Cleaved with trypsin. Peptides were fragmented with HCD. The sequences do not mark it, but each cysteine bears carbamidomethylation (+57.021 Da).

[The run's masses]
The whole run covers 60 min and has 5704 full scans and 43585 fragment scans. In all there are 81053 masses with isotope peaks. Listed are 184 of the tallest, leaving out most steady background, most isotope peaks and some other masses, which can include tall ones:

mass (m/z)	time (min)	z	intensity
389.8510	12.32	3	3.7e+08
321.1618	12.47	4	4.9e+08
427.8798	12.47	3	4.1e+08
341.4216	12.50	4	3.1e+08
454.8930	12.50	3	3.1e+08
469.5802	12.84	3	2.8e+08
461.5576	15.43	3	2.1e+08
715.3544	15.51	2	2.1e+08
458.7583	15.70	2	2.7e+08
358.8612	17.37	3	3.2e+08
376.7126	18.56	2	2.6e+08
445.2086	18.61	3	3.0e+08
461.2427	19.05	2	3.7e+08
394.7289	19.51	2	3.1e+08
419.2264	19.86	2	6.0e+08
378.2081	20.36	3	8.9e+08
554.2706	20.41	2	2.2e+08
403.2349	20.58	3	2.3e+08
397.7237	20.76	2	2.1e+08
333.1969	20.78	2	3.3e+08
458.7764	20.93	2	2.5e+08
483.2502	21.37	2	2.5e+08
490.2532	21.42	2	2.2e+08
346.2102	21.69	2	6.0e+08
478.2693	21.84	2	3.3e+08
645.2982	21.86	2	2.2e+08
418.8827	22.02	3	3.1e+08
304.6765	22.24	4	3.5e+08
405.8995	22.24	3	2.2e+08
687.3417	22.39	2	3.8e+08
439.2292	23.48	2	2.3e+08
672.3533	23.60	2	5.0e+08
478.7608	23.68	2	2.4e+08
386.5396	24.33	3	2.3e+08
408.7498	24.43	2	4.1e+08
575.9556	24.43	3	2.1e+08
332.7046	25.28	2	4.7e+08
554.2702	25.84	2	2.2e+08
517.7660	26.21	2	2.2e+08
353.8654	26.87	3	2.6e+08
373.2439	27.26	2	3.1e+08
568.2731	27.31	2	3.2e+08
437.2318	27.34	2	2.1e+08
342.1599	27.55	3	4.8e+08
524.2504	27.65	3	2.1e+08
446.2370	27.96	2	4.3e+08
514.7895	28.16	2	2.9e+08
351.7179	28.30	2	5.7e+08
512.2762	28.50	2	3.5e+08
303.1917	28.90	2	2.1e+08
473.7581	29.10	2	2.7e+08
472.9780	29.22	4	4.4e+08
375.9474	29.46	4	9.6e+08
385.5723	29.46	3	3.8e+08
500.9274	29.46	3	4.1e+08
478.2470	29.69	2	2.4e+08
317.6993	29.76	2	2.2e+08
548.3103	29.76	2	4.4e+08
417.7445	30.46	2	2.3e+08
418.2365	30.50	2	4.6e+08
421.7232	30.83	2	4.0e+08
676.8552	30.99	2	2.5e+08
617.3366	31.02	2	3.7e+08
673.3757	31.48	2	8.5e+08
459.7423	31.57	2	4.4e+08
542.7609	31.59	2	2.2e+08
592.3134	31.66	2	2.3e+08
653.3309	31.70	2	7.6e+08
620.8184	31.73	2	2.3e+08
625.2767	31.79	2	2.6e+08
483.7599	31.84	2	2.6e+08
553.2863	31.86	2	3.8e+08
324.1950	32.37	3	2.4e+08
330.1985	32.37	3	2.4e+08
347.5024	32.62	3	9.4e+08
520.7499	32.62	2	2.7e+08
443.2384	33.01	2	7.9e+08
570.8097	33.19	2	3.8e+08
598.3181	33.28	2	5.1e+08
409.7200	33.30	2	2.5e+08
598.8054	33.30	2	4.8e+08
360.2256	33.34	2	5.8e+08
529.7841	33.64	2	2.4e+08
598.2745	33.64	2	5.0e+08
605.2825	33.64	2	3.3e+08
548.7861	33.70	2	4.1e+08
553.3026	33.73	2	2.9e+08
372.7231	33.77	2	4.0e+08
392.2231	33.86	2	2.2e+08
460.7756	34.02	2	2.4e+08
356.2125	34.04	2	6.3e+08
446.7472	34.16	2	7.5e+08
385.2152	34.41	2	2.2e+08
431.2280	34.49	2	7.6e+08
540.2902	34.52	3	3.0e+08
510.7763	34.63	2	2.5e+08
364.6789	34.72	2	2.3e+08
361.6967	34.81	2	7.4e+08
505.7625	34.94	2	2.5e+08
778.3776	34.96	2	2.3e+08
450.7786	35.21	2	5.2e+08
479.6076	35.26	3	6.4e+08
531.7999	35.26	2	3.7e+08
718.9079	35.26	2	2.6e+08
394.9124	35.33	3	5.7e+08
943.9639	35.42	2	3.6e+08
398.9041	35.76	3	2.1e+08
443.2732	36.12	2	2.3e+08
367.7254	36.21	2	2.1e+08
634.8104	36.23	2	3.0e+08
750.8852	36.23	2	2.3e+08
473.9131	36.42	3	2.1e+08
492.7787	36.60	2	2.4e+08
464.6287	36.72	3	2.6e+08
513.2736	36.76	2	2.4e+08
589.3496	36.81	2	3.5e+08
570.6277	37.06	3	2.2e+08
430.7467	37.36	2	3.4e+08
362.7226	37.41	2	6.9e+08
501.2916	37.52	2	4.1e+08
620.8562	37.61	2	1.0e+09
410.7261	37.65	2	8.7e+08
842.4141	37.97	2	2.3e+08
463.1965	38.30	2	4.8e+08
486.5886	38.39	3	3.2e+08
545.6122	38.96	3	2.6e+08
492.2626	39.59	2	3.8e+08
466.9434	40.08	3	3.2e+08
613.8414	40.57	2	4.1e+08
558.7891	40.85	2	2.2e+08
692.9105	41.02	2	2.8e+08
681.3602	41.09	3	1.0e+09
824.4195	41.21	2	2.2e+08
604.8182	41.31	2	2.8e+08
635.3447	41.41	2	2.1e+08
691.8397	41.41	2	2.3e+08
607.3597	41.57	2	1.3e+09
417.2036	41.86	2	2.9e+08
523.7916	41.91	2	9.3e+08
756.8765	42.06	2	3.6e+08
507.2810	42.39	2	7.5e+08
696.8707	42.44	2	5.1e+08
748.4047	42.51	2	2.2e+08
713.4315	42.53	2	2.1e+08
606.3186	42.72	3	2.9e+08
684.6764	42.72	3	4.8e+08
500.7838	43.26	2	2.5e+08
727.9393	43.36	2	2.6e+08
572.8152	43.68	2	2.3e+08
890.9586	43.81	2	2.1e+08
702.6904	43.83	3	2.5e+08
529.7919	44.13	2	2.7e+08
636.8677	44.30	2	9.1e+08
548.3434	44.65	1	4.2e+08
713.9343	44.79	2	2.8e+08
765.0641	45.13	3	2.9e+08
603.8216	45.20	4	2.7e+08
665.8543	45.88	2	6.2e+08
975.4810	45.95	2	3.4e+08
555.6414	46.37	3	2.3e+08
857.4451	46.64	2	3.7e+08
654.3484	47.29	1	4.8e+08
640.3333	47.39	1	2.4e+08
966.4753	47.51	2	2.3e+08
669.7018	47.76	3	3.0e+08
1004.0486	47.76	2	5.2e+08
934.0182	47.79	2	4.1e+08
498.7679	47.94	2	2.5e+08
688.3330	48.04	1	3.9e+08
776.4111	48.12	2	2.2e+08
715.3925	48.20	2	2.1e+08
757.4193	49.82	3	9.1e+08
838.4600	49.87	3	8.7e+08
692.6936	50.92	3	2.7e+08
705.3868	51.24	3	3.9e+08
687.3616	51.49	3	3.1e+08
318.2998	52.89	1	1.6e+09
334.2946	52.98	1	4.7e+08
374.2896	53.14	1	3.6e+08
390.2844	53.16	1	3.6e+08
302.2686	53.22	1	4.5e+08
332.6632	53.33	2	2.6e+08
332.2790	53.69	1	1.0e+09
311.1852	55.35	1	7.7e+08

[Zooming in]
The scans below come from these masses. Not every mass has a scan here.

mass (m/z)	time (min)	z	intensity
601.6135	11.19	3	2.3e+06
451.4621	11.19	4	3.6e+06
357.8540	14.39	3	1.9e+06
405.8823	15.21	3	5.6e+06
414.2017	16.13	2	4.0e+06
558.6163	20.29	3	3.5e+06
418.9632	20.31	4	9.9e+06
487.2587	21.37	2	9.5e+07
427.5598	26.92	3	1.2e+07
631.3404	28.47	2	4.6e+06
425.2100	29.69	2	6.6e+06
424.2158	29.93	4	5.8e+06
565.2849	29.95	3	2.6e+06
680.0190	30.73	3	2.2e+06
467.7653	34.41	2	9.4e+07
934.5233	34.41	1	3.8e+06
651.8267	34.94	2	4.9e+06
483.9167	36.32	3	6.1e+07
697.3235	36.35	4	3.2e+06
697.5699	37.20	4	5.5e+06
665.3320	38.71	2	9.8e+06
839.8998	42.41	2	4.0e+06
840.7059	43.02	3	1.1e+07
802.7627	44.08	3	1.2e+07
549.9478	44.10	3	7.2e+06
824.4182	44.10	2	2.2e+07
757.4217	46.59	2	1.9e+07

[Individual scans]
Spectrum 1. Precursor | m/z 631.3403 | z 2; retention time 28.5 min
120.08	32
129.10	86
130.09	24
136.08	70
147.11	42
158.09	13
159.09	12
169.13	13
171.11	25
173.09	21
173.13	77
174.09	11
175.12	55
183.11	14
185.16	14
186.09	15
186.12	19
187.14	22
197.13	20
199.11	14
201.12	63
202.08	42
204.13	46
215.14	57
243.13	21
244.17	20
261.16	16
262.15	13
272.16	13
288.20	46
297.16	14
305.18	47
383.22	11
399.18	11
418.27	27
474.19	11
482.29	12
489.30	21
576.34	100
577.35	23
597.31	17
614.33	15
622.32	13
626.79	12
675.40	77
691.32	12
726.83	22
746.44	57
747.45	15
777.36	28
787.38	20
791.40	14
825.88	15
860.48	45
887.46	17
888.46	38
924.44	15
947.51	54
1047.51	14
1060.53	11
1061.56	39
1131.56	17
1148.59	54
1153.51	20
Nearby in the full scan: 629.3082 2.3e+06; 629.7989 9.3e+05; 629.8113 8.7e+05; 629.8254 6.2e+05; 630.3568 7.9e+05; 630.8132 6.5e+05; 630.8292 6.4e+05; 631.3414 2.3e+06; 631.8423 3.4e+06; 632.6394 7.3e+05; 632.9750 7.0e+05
Fragment annotation:
m/z 147.11: y(1) +K
m/z 204.13: y(2) +G
m/z 305.18: y(3) +T
m/z 418.27: y(4) +L
m/z 489.30: y(5) +A
m/z 576.34: y(6) +S
m/z 675.40: y(7) +V
m/z 746.44: y(8) +A
m/z 860.48: y(9) +N
m/z 947.51: y(10) +S
m/z 1061.56: y(11) +N
m/z 1148.59: y(12) +S
m/z 201.12: b(2) +IS
m/z 129.10: y(1)-18
m/z 130.09: y(1)-17
m/z 186.12: y(2)-18
m/z 1131.56: y(12)-17
m/z 183.11: b(2)-18
m/z 297.16: b(3)-18
m/z 173.13: a(2)
m/z 158.09: int. NA-28
m/z 171.11: int. AV
m/z 174.09: int. SN-28
m/z 186.09: int. NA
m/z 187.14: int. LT-28
m/z 197.13: int. LT-18
m/z 202.08: int. SN
m/z 215.14: int. LT
m/z 272.16: int. SAL
Best match: ISNSNAVSALTGK
Match probability: 99%

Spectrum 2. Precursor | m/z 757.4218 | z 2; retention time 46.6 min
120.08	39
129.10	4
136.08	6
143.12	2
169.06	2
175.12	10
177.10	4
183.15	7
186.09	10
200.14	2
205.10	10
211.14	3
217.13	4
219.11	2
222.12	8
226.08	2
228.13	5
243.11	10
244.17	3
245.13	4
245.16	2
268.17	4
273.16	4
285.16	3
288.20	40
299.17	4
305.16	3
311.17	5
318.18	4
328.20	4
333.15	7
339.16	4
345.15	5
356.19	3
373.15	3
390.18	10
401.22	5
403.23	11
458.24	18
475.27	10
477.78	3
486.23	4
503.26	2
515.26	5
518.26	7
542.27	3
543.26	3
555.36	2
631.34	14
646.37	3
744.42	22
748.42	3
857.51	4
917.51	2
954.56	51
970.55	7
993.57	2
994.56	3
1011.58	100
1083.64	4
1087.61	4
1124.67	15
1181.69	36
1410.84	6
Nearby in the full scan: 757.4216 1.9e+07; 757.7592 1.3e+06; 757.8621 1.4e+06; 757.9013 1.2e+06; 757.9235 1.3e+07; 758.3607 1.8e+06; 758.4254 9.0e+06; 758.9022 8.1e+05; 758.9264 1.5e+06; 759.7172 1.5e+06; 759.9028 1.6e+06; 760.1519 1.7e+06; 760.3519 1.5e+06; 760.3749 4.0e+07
Fragment annotation:
m/z 175.12: y(1) +R
m/z 288.20: y(2) +L
m/z 403.23: y(3) +D
m/z 518.26: y(4) +D
m/z 631.34: y(5) +L
m/z 744.42: y(6) +L
m/z 857.51: y(7) +I
m/z 954.56: y(8) +P
m/z 477.78: y(8)^2+
m/z 1011.58: y(9) +G
m/z 1124.67: y(10) +L
m/z 1181.69: y(11) +G
m/z 205.10: b(2) +FG
m/z 333.15: b(3) +Q
m/z 390.18: b(4) +G
m/z 503.26: b(5) +L
m/z 993.57: y(9)-18
m/z 994.56: y(9)-17
m/z 646.37: y(12)-18^2+
m/z 373.15: b(4)-17
m/z 486.23: b(5)-17
m/z 542.27: b(6)-18
m/z 543.26: b(6)-17
m/z 177.10: a(2)
m/z 305.16: a(3)
m/z 475.27: a(5)
m/z 748.42: p-18^2+
m/z 183.15: int. PI-28
m/z 186.09: int. GQ
m/z 211.14: int. PI
m/z 228.13: int. GLG
m/z 243.11: int. GQG
m/z 268.17: int. LGP
m/z 299.17: int. QGL
m/z 356.19: int. GQGL
m/z 120.08: imm(F)
Best match: FGQGLGPILLDDLR
Match probability: 99%

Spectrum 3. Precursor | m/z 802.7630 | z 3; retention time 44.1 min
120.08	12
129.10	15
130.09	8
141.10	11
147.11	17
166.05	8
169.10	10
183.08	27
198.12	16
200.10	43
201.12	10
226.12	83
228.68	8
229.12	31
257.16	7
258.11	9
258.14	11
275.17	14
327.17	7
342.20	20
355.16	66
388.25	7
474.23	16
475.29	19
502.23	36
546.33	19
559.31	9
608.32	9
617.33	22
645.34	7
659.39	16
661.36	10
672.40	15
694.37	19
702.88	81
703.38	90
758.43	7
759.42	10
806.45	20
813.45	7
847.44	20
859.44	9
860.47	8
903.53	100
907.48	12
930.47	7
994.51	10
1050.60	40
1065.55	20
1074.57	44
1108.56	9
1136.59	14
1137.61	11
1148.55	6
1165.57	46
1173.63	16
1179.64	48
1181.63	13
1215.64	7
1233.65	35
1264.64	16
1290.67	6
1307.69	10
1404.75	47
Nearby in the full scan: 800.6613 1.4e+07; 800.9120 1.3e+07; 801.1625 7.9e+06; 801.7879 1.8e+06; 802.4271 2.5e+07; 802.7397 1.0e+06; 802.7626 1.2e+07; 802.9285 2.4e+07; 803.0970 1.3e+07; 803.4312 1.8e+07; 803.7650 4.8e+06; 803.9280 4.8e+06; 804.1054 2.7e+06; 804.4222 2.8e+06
Fragment annotation:
m/z 147.11: y(1) +K
m/z 806.45: y(7)
m/z 907.48: y(8) +T
m/z 1065.55: y(10) +GT
m/z 1136.59: y(11) +A
m/z 1233.65: y(12) +P
m/z 617.33: y(12)^2+
m/z 559.31: b(5)
m/z 672.40: b(6) +L
m/z 759.42: b(7) +S
m/z 860.47: b(8) +T
m/z 1074.57: b(10) +VD
m/z 1173.63: b(11) +V
m/z 129.10: y(1)-18
m/z 130.09: y(1)-17
m/z 1215.64: y(12)-18
m/z 608.32: y(12)-18^2+
m/z 859.44: y(17)-17^2+
m/z 226.12: int. PAG
m/z 327.17: int. PAGT
m/z 342.20: int. DLL
m/z 120.08: imm(F)
Best match: KTTDLLSTVDVPAGTTFGDNLLK
Match probability: 99%

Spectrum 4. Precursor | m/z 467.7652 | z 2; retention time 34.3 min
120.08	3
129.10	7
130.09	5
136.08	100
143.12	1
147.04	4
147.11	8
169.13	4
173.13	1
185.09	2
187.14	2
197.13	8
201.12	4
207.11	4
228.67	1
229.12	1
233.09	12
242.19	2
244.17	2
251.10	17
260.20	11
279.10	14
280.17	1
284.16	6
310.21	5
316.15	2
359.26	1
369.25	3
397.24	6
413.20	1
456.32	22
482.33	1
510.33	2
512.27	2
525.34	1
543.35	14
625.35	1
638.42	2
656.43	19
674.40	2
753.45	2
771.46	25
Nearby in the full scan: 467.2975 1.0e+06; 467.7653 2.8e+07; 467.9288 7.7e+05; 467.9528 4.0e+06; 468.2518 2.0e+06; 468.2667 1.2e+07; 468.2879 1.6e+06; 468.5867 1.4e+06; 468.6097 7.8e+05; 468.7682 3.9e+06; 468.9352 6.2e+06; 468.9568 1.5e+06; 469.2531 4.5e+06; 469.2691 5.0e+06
Fragment annotation:
m/z 147.11: y(1) +K
m/z 260.20: y(2) +L
m/z 359.26: y(3) +V
m/z 456.32: y(4) +P
m/z 543.35: y(5) +S
m/z 656.43: y(6) +L
m/z 771.46: y(7) +D
m/z 279.10: b(2) +YD
m/z 129.10: y(1)-18
m/z 130.09: y(1)-17
m/z 242.19: y(2)-18
m/z 525.34: y(5)-18
m/z 638.42: y(6)-18
m/z 753.45: y(7)-18
m/z 251.10: a(2)
m/z 169.13: int. PV-28
m/z 173.13: int. LS-28
m/z 185.09: int. SP
m/z 197.13: int. PV
m/z 201.12: int. LS
m/z 229.12: int. DL
m/z 284.16: int. SPV
m/z 310.21: int. PVL
m/z 316.15: int. DLS
m/z 397.24: int. LSPV
m/z 413.20: int. DLSP
m/z 136.08: imm(Y)
Best match: YDLSPVLK
Match probability: 99%

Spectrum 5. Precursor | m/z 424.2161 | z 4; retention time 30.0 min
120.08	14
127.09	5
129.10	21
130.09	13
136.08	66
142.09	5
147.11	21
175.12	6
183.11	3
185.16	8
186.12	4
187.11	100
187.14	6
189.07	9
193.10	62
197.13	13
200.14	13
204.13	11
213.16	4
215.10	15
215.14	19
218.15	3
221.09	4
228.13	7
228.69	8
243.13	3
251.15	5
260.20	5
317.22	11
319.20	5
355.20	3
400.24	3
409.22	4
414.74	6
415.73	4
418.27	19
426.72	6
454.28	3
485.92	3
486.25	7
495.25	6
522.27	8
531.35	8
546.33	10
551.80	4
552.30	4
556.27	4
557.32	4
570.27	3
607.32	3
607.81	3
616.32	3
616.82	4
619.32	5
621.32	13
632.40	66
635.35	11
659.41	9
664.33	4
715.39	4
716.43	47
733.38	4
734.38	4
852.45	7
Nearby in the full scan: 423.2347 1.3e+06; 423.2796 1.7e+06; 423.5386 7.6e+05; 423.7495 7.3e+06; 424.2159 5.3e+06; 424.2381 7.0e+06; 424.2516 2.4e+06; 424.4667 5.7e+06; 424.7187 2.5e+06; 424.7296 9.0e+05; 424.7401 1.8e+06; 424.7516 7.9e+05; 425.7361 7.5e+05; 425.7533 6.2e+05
Fragment annotation:
m/z 147.11: y(1) +K
m/z 204.13: y(2) +G
m/z 317.22: y(3) +I
m/z 454.28: y(4) +H
m/z 715.39: y(6) +FN
m/z 852.45: y(7) +H
m/z 426.72: y(7)^2+
m/z 495.25: y(8)^2+ +H
m/z 551.80: y(9)^2+ +L
m/z 616.32: y(10)^2+ +E
m/z 221.09: b(2) +GY
m/z 129.10: y(1)-18
m/z 130.09: y(1)-17
m/z 186.12: y(2)-18
m/z 187.11: y(2)-17
m/z 607.32: y(10)-18^2+
m/z 193.10: a(2)
m/z 215.14: int. EL-28
m/z 243.13: int. EL
m/z 251.15: int. LH
m/z 120.08: imm(F)
m/z 136.08: imm(Y)
m/z 552.30: y(9)^2+ M+1
m/z 616.82: y(10)^2+ M+1
Best match: GYELELHHFNHIGK
Match probability: 99%

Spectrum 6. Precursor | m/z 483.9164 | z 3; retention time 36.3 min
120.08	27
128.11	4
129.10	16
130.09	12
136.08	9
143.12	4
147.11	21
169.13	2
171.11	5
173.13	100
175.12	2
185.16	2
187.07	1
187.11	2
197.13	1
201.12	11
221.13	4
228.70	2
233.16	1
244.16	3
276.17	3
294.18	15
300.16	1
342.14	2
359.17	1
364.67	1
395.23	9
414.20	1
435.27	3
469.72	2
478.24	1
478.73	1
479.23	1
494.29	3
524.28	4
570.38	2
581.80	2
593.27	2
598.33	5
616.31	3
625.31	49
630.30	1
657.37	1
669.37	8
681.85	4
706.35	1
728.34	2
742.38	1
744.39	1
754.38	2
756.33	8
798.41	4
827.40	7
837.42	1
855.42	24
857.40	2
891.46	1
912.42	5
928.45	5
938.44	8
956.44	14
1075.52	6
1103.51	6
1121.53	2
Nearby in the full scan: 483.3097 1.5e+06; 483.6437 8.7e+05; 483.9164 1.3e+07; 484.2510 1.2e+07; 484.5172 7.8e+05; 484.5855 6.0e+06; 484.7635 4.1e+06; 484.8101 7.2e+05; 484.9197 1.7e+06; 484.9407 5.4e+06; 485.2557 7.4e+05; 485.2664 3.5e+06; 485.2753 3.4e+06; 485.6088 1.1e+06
Fragment annotation:
m/z 147.11: y(1) +K
m/z 294.18: y(2) +F
m/z 395.23: y(3) +T
m/z 494.29: y(4) +V
m/z 744.39: y(6) +SY
m/z 891.46: y(7) +F
m/z 524.28: y(8)^2+ +R
m/z 581.80: y(9)^2+ +D
m/z 625.31: y(10)^2+ +S
m/z 681.85: y(11)^2+ +L
m/z 201.12: b(2) +SL
m/z 706.35: b(6)
m/z 956.44: b(8) +SY
m/z 478.73: b(8)^2+
m/z 129.10: y(1)-18
m/z 130.09: y(1)-17
m/z 276.17: y(2)-18
m/z 616.31: y(10)-18^2+
m/z 938.44: b(8)-18
m/z 469.72: b(8)-18^2+
m/z 173.13: a(2)
m/z 928.45: a(8)
m/z 478.24: p-17^3+
m/z 359.17: int. SDR
m/z 120.08: imm(F)
m/z 136.08: imm(Y)
m/z 479.23: b(8)^2+ M+1
Best match: SLSDRFSYVTFK
Match probability: 75%

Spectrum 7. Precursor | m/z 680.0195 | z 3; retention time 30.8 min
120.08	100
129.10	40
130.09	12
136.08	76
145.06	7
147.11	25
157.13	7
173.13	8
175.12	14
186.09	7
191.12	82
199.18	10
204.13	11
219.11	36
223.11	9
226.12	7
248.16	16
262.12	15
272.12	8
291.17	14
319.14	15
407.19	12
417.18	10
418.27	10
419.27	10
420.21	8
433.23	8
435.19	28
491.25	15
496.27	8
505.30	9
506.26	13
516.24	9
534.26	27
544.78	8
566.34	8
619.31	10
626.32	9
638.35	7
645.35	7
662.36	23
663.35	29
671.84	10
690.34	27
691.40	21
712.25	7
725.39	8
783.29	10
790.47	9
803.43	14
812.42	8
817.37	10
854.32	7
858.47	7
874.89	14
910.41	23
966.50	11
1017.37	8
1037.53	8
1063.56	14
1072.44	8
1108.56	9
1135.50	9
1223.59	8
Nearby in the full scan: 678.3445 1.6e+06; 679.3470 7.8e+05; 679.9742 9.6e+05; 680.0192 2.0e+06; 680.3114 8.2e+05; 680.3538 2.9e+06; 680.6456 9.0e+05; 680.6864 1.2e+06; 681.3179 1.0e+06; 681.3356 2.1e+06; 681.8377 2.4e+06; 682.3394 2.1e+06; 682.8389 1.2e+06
Fragment annotation:
m/z 147.11: y(1) +K
m/z 204.13: y(2) +G
m/z 418.27: y(4) +TI
m/z 505.30: y(5) +S
m/z 691.40: y(7) +SV
m/z 790.47: y(8) +V
m/z 1063.56: y(11) +N[Deamidated]GT
m/z 145.06: b(2) +SG
m/z 626.32: b(6)
m/z 725.39: b(7) +V
m/z 812.42: b(8) +S
m/z 129.10: y(1)-18
m/z 130.09: y(1)-17
m/z 136.08: imm(Y)
Best match: SGQKPQVSYN[Deamidated]GTVSVSTIGK
Match probability: 90%

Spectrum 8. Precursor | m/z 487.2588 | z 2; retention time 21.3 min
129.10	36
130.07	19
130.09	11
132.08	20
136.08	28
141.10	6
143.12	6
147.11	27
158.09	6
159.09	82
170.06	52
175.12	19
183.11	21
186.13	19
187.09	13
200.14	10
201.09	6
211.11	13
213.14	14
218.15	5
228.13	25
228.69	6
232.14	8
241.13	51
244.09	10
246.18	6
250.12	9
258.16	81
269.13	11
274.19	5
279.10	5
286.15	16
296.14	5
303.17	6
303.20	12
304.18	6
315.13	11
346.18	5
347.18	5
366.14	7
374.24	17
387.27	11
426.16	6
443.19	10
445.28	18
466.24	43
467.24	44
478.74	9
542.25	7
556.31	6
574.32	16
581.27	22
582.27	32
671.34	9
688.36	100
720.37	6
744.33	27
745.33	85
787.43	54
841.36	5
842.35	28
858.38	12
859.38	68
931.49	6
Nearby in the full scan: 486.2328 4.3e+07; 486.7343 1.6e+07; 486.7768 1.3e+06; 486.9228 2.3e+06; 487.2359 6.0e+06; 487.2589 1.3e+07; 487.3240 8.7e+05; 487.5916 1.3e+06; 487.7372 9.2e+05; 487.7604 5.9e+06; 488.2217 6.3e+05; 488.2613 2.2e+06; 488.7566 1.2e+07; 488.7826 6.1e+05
Fragment annotation:
m/z 147.11: y(1) +K
m/z 246.18: y(2) +V
m/z 303.20: y(3) +G
m/z 374.24: y(4) +A
m/z 445.28: y(5) +A
m/z 574.32: y(6) +E
m/z 688.36: y(7) +N
m/z 787.43: y(8) +V
m/z 286.15: b(2) +WV
m/z 129.10: y(1)-18
m/z 130.09: y(1)-17
m/z 556.31: y(6)-18
m/z 671.34: y(7)-17
m/z 582.27: b(5)-18
m/z 258.16: a(2)
m/z 478.74: p-17^2+
m/z 228.13: int. AGV
m/z 315.13: int. NEA
m/z 159.09: imm(W)
Best match: WVNEAAGVK
Match probability: 99%

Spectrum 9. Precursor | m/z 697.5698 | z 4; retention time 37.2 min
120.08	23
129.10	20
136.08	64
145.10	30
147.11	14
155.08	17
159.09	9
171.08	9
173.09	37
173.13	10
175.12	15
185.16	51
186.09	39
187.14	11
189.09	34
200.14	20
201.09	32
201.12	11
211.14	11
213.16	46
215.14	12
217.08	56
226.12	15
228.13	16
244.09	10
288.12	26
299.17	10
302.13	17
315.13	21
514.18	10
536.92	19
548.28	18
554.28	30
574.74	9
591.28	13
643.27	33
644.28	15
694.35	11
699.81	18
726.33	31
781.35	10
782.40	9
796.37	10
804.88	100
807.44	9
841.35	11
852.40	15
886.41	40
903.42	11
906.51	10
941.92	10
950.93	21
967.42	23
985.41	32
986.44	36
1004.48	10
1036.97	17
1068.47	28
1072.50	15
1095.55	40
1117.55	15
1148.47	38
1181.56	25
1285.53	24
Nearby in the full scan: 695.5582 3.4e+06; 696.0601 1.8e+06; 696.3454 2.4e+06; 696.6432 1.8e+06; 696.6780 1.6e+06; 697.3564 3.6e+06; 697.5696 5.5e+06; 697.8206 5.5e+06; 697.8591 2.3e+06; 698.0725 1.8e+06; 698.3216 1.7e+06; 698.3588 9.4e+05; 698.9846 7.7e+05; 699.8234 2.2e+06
Fragment annotation:
m/z 175.12: y(1) +R
m/z 554.28: y(4) +HNQ
m/z 726.33: y(6) +GD
m/z 841.35: y(7) +N[Deamidated]
m/z 985.41: y(9) +GS
m/z 1148.47: y(10) +Y
m/z 574.74: y(10)^2+
m/z 1285.53: y(11) +H
m/z 643.27: y(11)^2+
m/z 699.81: y(12)^2+ +L
m/z 804.88: y(14)^2+ +PL
m/z 536.92: y(14)^3+
m/z 886.41: y(15)^2+ +Y
m/z 591.28: y(15)^3+
m/z 950.93: y(16)^2+ +E
m/z 1036.97: y(18)^2+ +TA
m/z 1072.50: y(19)^2+ +A
m/z 217.08: b(2) +SE
m/z 288.12: b(3) +A
m/z 796.37: y(14)-17^2+
m/z 941.92: y(16)-18^2+
m/z 514.18: b(5)-17
m/z 189.09: a(2)
m/z 145.10: int. AT-28
m/z 155.08: int. AT-18
m/z 173.09: int. AT
m/z 200.14: int. NL-28
m/z 201.09: int. EA
m/z 211.14: int. PL
m/z 228.13: int. NL
m/z 244.09: int. EN
m/z 299.17: int. NLA
m/z 302.13: int. TAE
m/z 315.13: int. AEN
m/z 136.08: imm(Y)
Best match: SEAENLATAEYPLLHYGSN[Deamidated]GDHNQR
Match probability: 98%

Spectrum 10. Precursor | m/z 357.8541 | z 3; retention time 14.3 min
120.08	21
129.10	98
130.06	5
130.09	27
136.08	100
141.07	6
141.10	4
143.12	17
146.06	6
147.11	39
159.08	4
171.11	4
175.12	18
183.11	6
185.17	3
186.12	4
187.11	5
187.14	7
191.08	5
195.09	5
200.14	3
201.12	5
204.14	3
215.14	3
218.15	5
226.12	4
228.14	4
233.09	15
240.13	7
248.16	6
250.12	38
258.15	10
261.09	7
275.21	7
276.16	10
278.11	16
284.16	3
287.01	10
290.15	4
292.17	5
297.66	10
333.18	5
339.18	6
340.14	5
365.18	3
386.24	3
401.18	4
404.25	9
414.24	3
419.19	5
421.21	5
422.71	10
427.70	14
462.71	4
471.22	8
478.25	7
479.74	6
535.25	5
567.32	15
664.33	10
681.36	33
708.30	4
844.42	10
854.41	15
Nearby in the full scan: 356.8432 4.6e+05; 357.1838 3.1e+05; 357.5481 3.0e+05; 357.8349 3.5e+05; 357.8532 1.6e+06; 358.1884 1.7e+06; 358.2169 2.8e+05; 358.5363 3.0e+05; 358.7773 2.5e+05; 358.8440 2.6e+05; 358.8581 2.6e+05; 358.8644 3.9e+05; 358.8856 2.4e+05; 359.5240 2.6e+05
Fragment annotation:
m/z 147.11: y(1) +K
m/z 276.16: y(2) +E
m/z 404.25: y(3) +K
m/z 567.32: y(4) +Y
m/z 284.16: y(4)^2+
m/z 681.36: y(5) +N
m/z 844.42: y(6) +Y
m/z 422.71: y(6)^2+
m/z 479.74: y(7)^2+ +N
m/z 228.14: b(2) +IN
m/z 129.10: y(1)-18
m/z 130.09: y(1)-17
m/z 258.15: y(2)-18
m/z 386.24: y(3)-18
m/z 664.33: y(5)-17
m/z 471.22: y(7)-17^2+
m/z 200.14: a(2)
m/z 250.12: int. NY-28
m/z 278.11: int. NY
m/z 292.17: int. YK
m/z 421.21: int. YKE
m/z 535.25: int. NYKE
m/z 136.08: imm(Y)
Best match: INYNYKEK
Match probability: 99%

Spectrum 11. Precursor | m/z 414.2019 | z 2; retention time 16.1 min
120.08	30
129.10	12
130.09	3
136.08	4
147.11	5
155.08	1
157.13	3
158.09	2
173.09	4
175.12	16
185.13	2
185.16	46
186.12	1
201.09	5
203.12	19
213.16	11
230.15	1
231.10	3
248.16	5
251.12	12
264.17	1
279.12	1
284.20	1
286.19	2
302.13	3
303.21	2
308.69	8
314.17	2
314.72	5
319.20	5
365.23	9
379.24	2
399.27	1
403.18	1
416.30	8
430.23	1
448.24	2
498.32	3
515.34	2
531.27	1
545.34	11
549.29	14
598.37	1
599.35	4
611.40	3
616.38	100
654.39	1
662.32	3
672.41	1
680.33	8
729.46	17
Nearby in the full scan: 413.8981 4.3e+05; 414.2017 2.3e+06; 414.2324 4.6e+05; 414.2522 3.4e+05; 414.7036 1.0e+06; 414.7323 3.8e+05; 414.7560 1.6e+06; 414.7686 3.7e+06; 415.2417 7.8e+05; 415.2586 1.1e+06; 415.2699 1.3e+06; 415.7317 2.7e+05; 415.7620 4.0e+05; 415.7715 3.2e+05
Fragment annotation:
m/z 147.11: y(1) +K
m/z 248.16: y(2) +T
m/z 319.20: y(3) +A
m/z 448.24: y(4) +E
m/z 549.29: y(5) +T
m/z 680.33: y(6) +M
m/z 279.12: b(2) +FM
m/z 129.10: y(1)-18
m/z 130.09: y(1)-17
m/z 230.15: y(2)-18
m/z 430.23: y(4)-18
m/z 531.27: y(5)-18
m/z 662.32: y(6)-18
m/z 251.12: a(2)
m/z 302.13: int. TEA
m/z 403.18: int. TEAT
m/z 120.08: imm(F)
Best match: FMTEATK
Match probability: 99%

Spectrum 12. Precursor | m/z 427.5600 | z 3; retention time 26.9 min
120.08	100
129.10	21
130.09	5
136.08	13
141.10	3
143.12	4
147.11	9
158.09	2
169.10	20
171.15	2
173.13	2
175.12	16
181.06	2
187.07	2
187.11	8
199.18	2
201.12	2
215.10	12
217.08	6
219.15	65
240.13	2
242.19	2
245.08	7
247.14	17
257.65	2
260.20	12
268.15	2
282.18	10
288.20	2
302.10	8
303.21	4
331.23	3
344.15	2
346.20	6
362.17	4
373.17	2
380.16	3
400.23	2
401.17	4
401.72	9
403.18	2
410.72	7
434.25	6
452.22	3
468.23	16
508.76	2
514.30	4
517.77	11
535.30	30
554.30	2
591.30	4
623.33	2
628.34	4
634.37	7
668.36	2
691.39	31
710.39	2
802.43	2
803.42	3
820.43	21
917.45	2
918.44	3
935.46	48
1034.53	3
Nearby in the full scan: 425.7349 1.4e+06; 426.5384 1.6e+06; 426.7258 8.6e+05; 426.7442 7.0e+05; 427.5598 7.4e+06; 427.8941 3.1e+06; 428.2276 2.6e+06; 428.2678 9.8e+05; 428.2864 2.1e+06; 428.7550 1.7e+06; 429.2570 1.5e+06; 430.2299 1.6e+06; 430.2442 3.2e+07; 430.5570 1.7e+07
Fragment annotation:
m/z 175.12: y(1) +R
m/z 303.21: y(2) +K
m/z 434.25: y(3) +M
m/z 535.30: y(4) +T
m/z 268.15: y(4)^2+
m/z 634.37: y(5) +V
m/z 691.39: y(6) +G
m/z 346.20: y(6)^2+
m/z 820.43: y(7) +E
m/z 410.72: y(7)^2+
m/z 935.46: y(8) +D
m/z 468.23: y(8)^2+
m/z 1034.53: y(9) +V
m/z 517.77: y(9)^2+
m/z 591.30: y(10)^2+ +F
m/z 247.14: b(2) +VF
m/z 158.09: y(1)-17
m/z 802.43: y(7)-18
m/z 401.72: y(7)-18^2+
m/z 917.45: y(8)-18
m/z 508.76: y(9)-18^2+
m/z 219.15: a(2)
m/z 173.13: int. VT-28
m/z 187.07: int. EG
m/z 187.11: int. VD-28
m/z 201.12: int. VT
m/z 215.10: int. VD
m/z 217.08: int. DE-28
m/z 245.08: int. DE
m/z 302.10: int. DEG
m/z 344.15: int. VDE
m/z 362.17: int. FVD
m/z 401.17: int. VDEG
m/z 120.08: imm(F)
Best match: VFVDEGVTMKR
Match probability: 99%

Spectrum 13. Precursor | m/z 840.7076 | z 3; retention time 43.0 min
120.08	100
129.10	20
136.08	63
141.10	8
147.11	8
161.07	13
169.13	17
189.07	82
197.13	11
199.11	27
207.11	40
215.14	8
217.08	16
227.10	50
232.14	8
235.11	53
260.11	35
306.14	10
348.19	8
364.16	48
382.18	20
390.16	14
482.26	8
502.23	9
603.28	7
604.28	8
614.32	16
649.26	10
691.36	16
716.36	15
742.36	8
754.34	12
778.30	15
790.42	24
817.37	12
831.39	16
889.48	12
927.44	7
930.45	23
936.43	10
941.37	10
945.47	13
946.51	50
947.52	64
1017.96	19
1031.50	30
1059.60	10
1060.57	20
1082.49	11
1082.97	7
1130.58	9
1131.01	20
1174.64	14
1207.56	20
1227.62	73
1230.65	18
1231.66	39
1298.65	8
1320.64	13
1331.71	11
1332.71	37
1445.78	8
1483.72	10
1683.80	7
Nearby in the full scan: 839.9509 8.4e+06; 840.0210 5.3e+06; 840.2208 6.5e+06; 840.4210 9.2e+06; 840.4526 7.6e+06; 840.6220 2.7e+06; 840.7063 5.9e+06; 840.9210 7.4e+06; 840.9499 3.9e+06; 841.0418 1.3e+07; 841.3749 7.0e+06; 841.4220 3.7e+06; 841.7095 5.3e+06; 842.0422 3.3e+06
Fragment annotation:
m/z 817.37: y(8)
m/z 945.47: y(9) +K
m/z 1207.56: y(11) +FD
m/z 604.28: y(11)^2+
m/z 1320.64: y(12) +L
m/z 1483.72: y(13) +Y
m/z 742.36: y(13)^2+
m/z 1683.80: y(15) +AE
m/z 936.43: y(17)^2+ +GM
m/z 1017.96: y(18)^2+ +Y
m/z 1082.49: y(19)^2+ +E
m/z 1131.01: y(20)^2+ +P
m/z 754.34: y(20)^3+
m/z 189.07: b(2) +MG
m/z 260.11: b(3) +A
m/z 649.26: b(6) +PEY
m/z 217.08: y(2)-18
m/z 927.44: y(9)-18
m/z 161.07: a(2)
m/z 390.16: int. PEY
m/z 120.08: imm(F)
m/z 136.08: imm(Y)
Best match: MGAPEYGMAEYLFDKHTLGSSES
Match probability: 99%

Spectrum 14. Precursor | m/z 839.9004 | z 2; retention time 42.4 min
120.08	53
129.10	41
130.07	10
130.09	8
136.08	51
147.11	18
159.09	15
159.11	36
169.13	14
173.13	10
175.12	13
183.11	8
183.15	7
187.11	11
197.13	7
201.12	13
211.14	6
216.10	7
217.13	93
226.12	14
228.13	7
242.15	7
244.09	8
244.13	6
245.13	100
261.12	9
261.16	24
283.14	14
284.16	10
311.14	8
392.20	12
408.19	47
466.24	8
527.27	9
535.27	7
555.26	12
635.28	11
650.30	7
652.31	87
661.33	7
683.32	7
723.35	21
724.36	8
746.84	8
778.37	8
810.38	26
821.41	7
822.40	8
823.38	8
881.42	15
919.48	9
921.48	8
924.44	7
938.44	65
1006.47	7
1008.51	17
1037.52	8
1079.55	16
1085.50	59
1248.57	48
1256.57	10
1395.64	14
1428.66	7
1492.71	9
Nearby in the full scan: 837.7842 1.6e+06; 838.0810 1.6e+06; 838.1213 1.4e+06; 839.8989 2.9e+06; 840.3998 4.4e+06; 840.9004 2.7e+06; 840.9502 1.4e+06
Fragment annotation:
m/z 147.11: y(1) +K
m/z 261.16: y(2) +N
m/z 555.26: y(4) +YM
m/z 652.31: y(5) +P
m/z 723.35: y(6) +A
m/z 810.38: y(7) +S
m/z 881.42: y(8) +A
m/z 938.44: y(9) +G
m/z 1085.50: y(10) +F
m/z 1248.57: y(11) +Y
m/z 1395.64: y(12) +F
m/z 746.84: y(13)^2+ +P
m/z 187.11: b(2) +SV
m/z 284.16: b(3) +P
m/z 129.10: y(1)-18
m/z 130.09: y(1)-17
m/z 244.13: y(2)-17
m/z 635.28: y(5)-17
m/z 159.11: a(2)
m/z 169.13: int. VP-28
m/z 197.13: int. VP
m/z 216.10: int. GAS
m/z 217.13: int. PF-28
m/z 245.13: int. PF
m/z 261.12: int. PY
m/z 283.14: int. FY-28
m/z 311.14: int. FY
m/z 408.19: int. PFY
m/z 683.32: int. PFYFGA
m/z 120.08: imm(F)
m/z 136.08: imm(Y)
Best match: SVPFYFGASAPYMNK
Match probability: 99%
Probable second peptide in the scan: INHTPGWIFPVSYEVENGETTK/3 at m/z 840.08, with b(2) 228.13, b(4) 466.24, y(5) 535.27, b(8) 919.48, y(9) 1006.47, y(11) 1256.57

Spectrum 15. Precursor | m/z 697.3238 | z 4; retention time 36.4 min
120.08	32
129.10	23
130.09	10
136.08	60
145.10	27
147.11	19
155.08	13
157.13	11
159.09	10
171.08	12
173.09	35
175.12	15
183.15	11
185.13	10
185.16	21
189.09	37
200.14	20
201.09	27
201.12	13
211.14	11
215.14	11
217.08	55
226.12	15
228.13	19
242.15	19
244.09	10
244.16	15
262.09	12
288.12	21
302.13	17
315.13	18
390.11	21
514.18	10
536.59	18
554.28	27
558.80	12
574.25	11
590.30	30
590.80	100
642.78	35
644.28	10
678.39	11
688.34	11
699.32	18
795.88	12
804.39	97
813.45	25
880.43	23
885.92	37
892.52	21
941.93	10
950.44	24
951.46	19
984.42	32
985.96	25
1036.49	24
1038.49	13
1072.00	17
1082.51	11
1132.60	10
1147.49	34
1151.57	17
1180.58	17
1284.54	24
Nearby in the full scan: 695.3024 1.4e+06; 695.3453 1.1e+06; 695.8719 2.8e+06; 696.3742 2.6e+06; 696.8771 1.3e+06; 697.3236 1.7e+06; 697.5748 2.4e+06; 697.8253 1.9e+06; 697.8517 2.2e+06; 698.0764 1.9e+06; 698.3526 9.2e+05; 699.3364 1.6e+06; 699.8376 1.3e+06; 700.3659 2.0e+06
Against scan 9, the neutral mass is about 0.98 Da lighter. Recurring here: that scan's b(2), b(3), y(1) and y(4). Moved by the same mass, divided by the ion's charge: that scan's y(9) to 984.42, y(10) to 1147.49, y(10)^2+ to 574.25, y(11) to 1284.54, y(11)^2+ to 642.78.
Fragment annotation:
m/z 175.12: y(1) +R
m/z 554.28: y(4) +HNQ
m/z 984.42: y(9)
m/z 1147.49: y(10) +Y
m/z 574.25: y(10)^2+
m/z 1284.54: y(11) +H
m/z 642.78: y(11)^2+
m/z 699.32: y(12)^2+ +L
m/z 804.39: y(14)^2+ +PL
m/z 536.59: y(14)^3+
m/z 885.92: y(15)^2+ +Y
m/z 950.44: y(16)^2+ +E
m/z 985.96: y(17)^2+ +A
m/z 1036.49: y(18)^2+ +T
m/z 1072.00: y(19)^2+ +A
m/z 217.08: b(2) +SE
m/z 288.12: b(3) +A
m/z 644.28: b(6) +ENL
m/z 795.88: y(14)-17^2+
m/z 941.93: y(16)-17^2+
m/z 514.18: b(5)-17
m/z 189.09: a(2)
m/z 145.10: int. AT-28
m/z 155.08: int. AT-18
m/z 157.13: int. LA-28
m/z 173.09: int. AT
m/z 183.15: int. PL-28
m/z 185.13: int. LA
m/z 200.14: int. NL-28
m/z 201.09: int. EA
m/z 211.14: int. PL
m/z 228.13: int. NL
m/z 244.09: int. EN
m/z 302.13: int. TAE
m/z 315.13: int. AEN
m/z 136.08: imm(Y)
Best match: SEAENLATAEYPLLHYGSNGDHNQR
Match probability: 99%

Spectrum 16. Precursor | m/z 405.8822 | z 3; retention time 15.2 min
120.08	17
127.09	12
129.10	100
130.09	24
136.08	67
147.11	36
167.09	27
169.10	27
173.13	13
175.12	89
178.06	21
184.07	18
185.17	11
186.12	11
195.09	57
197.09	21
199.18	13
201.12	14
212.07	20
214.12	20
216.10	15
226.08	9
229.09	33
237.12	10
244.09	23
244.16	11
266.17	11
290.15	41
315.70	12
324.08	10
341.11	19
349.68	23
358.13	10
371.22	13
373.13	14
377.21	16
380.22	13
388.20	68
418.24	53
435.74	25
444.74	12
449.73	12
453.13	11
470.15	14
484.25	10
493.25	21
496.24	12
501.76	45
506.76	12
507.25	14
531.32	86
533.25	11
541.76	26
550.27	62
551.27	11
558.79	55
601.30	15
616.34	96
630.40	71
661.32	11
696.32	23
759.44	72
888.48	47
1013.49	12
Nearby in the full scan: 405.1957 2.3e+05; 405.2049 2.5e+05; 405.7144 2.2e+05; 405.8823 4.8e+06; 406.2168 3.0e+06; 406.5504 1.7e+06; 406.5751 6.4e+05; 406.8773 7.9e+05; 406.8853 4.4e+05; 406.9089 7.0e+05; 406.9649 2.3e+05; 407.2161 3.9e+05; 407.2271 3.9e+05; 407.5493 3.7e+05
Fragment annotation:
m/z 175.12: y(1) +R
m/z 290.15: y(2) +D
m/z 418.24: y(3) +K
m/z 531.32: y(4) +L
m/z 266.17: y(4)^2+
m/z 630.40: y(5) +V
m/z 315.70: y(5)^2+
m/z 759.44: y(6) +E
m/z 380.22: y(6)^2+
m/z 888.48: y(7) +E
m/z 444.74: y(7)^2+
m/z 501.76: y(8)^2+ +N
m/z 558.79: y(9)^2+ +N
m/z 214.12: b(2) +VN
m/z 371.22: y(6)-18^2+
m/z 435.74: y(7)-18^2+
m/z 493.25: y(8)-17^2+
m/z 550.27: y(9)-17^2+
m/z 197.09: b(2)-17
m/z 186.12: a(2)
m/z 216.10: int. NE-28
m/z 226.08: int. NE-18
m/z 229.09: int. NN
m/z 244.09: int. NE
m/z 373.13: int. NEE
Best match: VNNEEVLKDR
Match probability: 99%

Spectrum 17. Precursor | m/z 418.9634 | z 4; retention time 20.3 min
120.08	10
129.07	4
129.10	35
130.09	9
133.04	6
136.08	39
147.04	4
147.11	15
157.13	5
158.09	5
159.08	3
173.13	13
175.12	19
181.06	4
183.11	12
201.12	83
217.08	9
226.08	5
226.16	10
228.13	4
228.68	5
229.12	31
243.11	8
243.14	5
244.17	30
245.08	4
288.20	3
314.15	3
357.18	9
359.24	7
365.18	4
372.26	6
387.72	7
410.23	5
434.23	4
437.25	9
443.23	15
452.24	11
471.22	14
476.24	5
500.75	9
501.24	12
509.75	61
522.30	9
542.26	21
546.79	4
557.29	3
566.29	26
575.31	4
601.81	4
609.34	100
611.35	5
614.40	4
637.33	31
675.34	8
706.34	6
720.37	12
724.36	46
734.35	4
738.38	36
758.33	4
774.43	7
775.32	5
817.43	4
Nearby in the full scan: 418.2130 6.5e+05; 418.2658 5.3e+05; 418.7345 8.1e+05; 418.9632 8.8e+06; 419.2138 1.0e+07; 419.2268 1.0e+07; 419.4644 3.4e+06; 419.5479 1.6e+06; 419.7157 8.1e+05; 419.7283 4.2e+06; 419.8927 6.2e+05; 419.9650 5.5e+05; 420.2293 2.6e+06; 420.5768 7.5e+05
Fragment annotation:
m/z 147.11: y(1) +K
m/z 244.17: y(2) +P
m/z 372.26: y(3) +K
m/z 614.40: y(5) +NK
m/z 774.43: y(6) +C
m/z 387.72: y(6)^2+
m/z 452.24: y(7)^2+ +E
m/z 509.75: y(8)^2+ +D
m/z 566.29: y(9)^2+ +L
m/z 601.81: y(10)^2+ +A
m/z 229.12: b(2) +DL
m/z 357.18: b(3) +Q
m/z 471.22: b(4) +N
m/z 542.26: b(5) +A
m/z 129.10: y(1)-18
m/z 130.09: y(1)-17
m/z 226.16: y(2)-18
m/z 443.23: y(7)-18^2+
m/z 500.75: y(8)-18^2+
m/z 501.24: y(8)-17^2+
m/z 557.29: y(9)-18^2+
m/z 637.33: b(6)-18
m/z 706.34: b(12)-18^2+
m/z 201.12: a(2)
m/z 217.08: int. DE-28
m/z 243.11: int. QN
m/z 245.08: int. DE
m/z 314.15: int. QNA
m/z 133.04: imm(C(cam))
Best match: DLQNALDECNKKPK
Match probability: 99%

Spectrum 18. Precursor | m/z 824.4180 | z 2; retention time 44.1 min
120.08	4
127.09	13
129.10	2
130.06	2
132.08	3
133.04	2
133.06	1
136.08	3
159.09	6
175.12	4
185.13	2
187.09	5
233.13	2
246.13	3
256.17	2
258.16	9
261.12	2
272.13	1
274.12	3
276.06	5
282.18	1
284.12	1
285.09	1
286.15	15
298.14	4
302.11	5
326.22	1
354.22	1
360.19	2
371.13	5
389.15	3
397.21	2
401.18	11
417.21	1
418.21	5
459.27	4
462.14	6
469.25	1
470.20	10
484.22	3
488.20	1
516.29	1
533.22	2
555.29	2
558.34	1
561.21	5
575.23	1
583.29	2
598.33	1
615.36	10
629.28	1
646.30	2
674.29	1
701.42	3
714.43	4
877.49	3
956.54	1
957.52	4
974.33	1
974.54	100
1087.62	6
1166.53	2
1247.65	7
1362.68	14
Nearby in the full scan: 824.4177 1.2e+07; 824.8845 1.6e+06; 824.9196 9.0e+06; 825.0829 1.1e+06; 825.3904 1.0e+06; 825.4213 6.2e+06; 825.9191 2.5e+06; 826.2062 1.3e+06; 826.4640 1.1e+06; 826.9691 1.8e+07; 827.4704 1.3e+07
Fragment annotation:
m/z 175.12: y(1) +R
m/z 459.27: y(4) +GLN
m/z 558.34: y(5) +V
m/z 615.36: y(6) +G
m/z 714.43: y(7) +V
m/z 877.49: y(8) +Y
m/z 974.54: y(9) +P
m/z 1087.62: y(10) +I
m/z 1247.65: y(11) +C
m/z 1362.68: y(12) +D
m/z 286.15: b(2) +VW
m/z 401.18: b(3) +D
m/z 561.21: b(4) +C
m/z 674.29: b(5) +I
m/z 272.13: y(2)-17
m/z 598.33: y(6)-17
m/z 957.52: y(9)-17
m/z 258.16: a(2)
m/z 533.22: a(4)
m/z 646.30: a(5)
m/z 233.13: int. PY-28
m/z 246.13: int. CI-28
m/z 256.17: int. VGV
m/z 261.12: int. PY
m/z 274.12: int. CI
m/z 276.06: int. DC
m/z 302.11: int. WD
m/z 360.19: int. PYV
m/z 389.15: int. DCI
m/z 417.21: int. PYVG
m/z 462.14: int. WDC
m/z 575.23: int. WDCI
m/z 133.04: imm(C(cam))
m/z 136.08: imm(Y)
m/z 159.09: imm(W)
Best match: VWDCIPYVGVGLNR
Match probability: 99%

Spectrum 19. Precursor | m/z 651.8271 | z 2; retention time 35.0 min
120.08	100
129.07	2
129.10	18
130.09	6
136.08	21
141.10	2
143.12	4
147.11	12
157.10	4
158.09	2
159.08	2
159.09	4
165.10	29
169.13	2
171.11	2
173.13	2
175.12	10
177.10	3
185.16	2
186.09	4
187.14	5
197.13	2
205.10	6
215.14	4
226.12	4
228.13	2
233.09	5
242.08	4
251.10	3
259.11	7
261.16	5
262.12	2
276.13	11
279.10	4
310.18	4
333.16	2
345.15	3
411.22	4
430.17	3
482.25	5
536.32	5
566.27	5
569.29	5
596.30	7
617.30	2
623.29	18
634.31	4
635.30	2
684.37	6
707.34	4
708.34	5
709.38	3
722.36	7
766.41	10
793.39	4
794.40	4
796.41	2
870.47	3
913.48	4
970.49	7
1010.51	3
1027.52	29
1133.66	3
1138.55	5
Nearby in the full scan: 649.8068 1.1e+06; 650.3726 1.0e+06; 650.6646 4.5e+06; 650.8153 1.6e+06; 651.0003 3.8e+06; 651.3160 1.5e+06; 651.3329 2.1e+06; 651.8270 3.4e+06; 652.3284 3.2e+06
Fragment annotation:
m/z 147.11: y(1) +K
m/z 310.18: y(2) +Y
m/z 411.22: y(3) +T
m/z 482.25: y(4) +A
m/z 596.30: y(5) +N
m/z 709.38: y(6) +L
m/z 766.41: y(7) +G
m/z 913.48: y(8) +F
m/z 970.49: y(9) +G
m/z 1027.52: y(10) +G
m/z 276.13: b(2) +FQ
m/z 333.16: b(3) +G
m/z 129.10: y(1)-18
m/z 130.09: y(1)-17
m/z 569.29: y(11)-18^2+
m/z 259.11: b(2)-17
m/z 143.12: int. GL-28
m/z 158.09: int. QG-28
m/z 171.11: int. GL
m/z 186.09: int. QG
m/z 228.13: int. LN
m/z 262.12: int. GGF
m/z 120.08: imm(F)
m/z 136.08: imm(Y)
Best match: FQGGFGLNATYK
Match probability: 50%
Other possibilities: FQGGFGINATYK 50%

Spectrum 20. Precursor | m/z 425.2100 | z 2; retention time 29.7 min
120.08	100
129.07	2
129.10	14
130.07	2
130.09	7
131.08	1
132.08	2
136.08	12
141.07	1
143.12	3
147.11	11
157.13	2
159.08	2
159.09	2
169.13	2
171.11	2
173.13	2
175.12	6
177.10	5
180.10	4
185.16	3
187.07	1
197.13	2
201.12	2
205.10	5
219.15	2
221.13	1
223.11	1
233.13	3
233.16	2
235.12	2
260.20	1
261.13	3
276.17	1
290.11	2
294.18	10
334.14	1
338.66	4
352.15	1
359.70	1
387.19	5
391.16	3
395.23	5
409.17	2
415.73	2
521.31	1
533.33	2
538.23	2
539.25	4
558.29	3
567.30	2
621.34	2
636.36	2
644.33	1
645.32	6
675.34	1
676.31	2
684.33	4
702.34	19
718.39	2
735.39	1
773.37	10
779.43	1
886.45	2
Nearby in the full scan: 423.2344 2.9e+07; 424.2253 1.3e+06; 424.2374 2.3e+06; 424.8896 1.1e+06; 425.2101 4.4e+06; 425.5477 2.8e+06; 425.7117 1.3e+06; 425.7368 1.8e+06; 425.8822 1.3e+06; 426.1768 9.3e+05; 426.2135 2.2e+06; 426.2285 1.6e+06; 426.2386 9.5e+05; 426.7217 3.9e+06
Fragment annotation:
m/z 147.11: y(1) +K
m/z 294.18: y(2) +F
m/z 395.23: y(3) +T
m/z 558.29: y(4) +Y
m/z 645.32: y(5) +S
m/z 702.34: y(6) +G
m/z 205.10: b(2) +FG
m/z 129.10: y(1)-18
m/z 130.09: y(1)-17
m/z 276.17: y(2)-18
m/z 684.33: y(6)-18
m/z 538.23: b(5)-18
m/z 177.10: a(2)
m/z 334.14: int. SYT-18
m/z 352.15: int. SYT
m/z 120.08: imm(F)
m/z 136.08: imm(Y)
Best match: FGSYTFK
Match probability: 99%

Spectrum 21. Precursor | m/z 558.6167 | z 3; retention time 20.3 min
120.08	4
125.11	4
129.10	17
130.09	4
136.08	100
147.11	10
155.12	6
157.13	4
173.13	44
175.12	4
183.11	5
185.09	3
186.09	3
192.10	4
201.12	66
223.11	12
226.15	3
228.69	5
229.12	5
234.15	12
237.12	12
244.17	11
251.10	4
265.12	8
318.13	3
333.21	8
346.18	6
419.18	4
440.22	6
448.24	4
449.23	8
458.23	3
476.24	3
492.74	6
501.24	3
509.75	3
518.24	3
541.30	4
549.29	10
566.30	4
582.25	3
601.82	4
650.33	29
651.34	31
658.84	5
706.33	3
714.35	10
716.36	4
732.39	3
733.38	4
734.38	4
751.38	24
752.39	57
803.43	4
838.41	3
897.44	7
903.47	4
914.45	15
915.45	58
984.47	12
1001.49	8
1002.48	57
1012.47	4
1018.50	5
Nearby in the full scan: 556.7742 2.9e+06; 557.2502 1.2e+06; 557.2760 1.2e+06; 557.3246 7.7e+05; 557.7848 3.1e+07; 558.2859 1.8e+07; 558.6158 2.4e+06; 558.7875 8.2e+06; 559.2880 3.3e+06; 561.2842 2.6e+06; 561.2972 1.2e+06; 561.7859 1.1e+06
Fragment annotation:
m/z 147.11: y(1) +K
m/z 244.17: y(2) +P
m/z 903.47: y(7)
m/z 1018.50: y(8) +D
m/z 509.75: y(8)^2+
m/z 566.30: y(9)^2+ +L
m/z 601.82: y(10)^2+ +A
m/z 658.84: y(11)^2+ +N
m/z 229.12: b(2) +DL
m/z 129.10: y(1)-18
m/z 130.09: y(1)-17
m/z 226.15: y(2)-18
m/z 501.24: y(8)-17^2+
m/z 714.35: y(12)-17^2+
m/z 201.12: a(2)
Best match: DLQNALDECNKKPK as its M+1 isotope
Match probability: 95%

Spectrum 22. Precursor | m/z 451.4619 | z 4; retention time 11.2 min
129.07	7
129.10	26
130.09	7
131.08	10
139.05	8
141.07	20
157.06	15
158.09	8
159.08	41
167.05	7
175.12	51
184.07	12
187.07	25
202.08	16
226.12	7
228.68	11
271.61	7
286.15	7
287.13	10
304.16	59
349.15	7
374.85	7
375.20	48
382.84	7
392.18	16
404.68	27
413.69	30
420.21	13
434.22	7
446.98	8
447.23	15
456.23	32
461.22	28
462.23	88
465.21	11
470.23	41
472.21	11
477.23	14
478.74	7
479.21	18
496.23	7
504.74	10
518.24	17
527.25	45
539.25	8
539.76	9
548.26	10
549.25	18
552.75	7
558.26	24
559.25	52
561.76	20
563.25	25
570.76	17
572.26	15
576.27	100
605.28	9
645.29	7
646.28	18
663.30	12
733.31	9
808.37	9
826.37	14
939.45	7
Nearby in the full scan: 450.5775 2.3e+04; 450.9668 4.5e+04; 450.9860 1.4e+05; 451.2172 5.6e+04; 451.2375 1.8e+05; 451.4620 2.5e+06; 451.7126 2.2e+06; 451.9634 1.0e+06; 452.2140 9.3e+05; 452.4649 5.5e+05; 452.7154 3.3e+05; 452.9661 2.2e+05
Fragment annotation:
m/z 175.12: y(1) +R
m/z 304.16: y(2) +E
m/z 375.20: y(3) +A
m/z 462.23: y(4) +S
m/z 576.27: y(5) +N
m/z 663.30: y(6) +S
m/z 539.76: y(10)^2+
m/z 187.07: b(2) +GE
m/z 826.37: b(8)
m/z 413.69: b(8)^2+
m/z 939.45: b(9) +L
m/z 470.23: b(9)^2+
m/z 527.25: b(10)^2+ +N
m/z 570.76: b(11)^2+ +S
m/z 158.09: y(1)-17
m/z 286.15: y(2)-18
m/z 287.13: y(2)-17
m/z 558.26: y(5)-18
m/z 559.25: y(5)-17
m/z 645.29: y(6)-18
m/z 646.28: y(6)-17
m/z 733.31: y(7)-17
m/z 549.25: b(5)-18
m/z 404.68: b(8)-18^2+
m/z 461.22: b(9)-18^2+
m/z 518.24: b(10)-18^2+
m/z 561.76: b(11)-18^2+
m/z 605.28: b(12)-18^2+
m/z 159.08: a(2)
m/z 184.07: int. NS-18
m/z 202.08: int. NS
Best match: GEDKHTGTLNSSNSAER
Match probability: 99%

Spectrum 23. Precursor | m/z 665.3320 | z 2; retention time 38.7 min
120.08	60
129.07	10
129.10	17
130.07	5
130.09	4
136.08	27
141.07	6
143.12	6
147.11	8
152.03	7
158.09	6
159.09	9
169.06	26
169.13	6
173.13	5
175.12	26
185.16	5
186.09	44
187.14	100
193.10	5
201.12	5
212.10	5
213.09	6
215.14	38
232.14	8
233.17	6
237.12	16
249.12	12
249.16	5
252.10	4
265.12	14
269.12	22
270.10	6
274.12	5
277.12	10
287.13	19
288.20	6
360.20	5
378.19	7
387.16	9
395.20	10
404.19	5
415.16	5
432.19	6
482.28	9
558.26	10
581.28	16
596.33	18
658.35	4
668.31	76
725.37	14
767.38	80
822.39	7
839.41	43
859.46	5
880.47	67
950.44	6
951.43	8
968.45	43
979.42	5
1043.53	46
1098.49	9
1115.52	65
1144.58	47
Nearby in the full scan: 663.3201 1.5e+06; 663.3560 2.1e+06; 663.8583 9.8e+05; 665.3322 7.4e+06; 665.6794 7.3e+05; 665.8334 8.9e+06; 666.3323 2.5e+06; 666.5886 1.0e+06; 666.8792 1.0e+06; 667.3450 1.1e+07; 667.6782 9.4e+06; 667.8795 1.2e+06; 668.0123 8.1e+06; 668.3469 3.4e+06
Fragment annotation:
m/z 175.12: y(1) +R
m/z 232.14: y(2) +G
m/z 395.20: y(3) +Y
m/z 581.28: y(4) +W
m/z 668.31: y(5) +S
m/z 767.38: y(6) +V
m/z 880.47: y(7) +L
m/z 1043.53: y(8) +Y
m/z 1144.58: y(9) +T
m/z 186.09: b(2) +GQ
m/z 287.13: b(3) +T
m/z 169.06: b(2)-17
m/z 269.12: b(3)-18
m/z 432.19: b(4)-18
m/z 158.09: a(2)
m/z 237.12: int. TY-28
m/z 265.12: int. TY
m/z 274.12: int. SW
m/z 136.08: imm(Y)
m/z 159.09: imm(W)
Best match: GQTYLVSWYGR
Match probability: 99%

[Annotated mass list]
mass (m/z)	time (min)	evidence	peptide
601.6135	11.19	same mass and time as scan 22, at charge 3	GEDKHTGTLNSSNSAER
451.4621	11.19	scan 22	GEDKHTGTLNSSNSAER
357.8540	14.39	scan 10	INYNYKEK
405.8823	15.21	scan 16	VNNEEVLKDR
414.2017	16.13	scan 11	FMTEATK
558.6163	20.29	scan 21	DLQNALDECNKKPK as its M+1 isotope
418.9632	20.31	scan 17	DLQNALDECNKKPK
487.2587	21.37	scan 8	WVNEAAGVK
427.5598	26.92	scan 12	VFVDEGVTMKR
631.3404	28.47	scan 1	ISNSNAVSALTGK
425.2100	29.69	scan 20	FGSYTFK
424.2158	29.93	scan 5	GYELELHHFNHIGK
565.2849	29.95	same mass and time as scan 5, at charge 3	GYELELHHFNHIGK
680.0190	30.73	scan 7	SGQKPQVSYN[Deamidated]GTVSVSTIGK
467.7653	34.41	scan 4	YDLSPVLK
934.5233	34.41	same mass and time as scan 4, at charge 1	YDLSPVLK
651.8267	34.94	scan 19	FQGGFGLNATYK (I or L uncertain)
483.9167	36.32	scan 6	SLSDRFSYVTFK (uncertain)
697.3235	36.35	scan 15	SEAENLATAEYPLLHYGSNGDHNQR
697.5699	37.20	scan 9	SEAENLATAEYPLLHYGSN[Deamidated]GDHNQR
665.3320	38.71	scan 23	GQTYLVSWYGR
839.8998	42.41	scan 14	SVPFYFGASAPYMNK
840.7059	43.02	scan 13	MGAPEYGMAEYLFDKHTLGSSES
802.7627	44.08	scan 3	KTTDLLSTVDVPAGTTFGDNLLK
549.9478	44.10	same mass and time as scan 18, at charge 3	VWDCIPYVGVGLNR
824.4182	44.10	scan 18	VWDCIPYVGVGLNR
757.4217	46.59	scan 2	FGQGLGPILLDDLR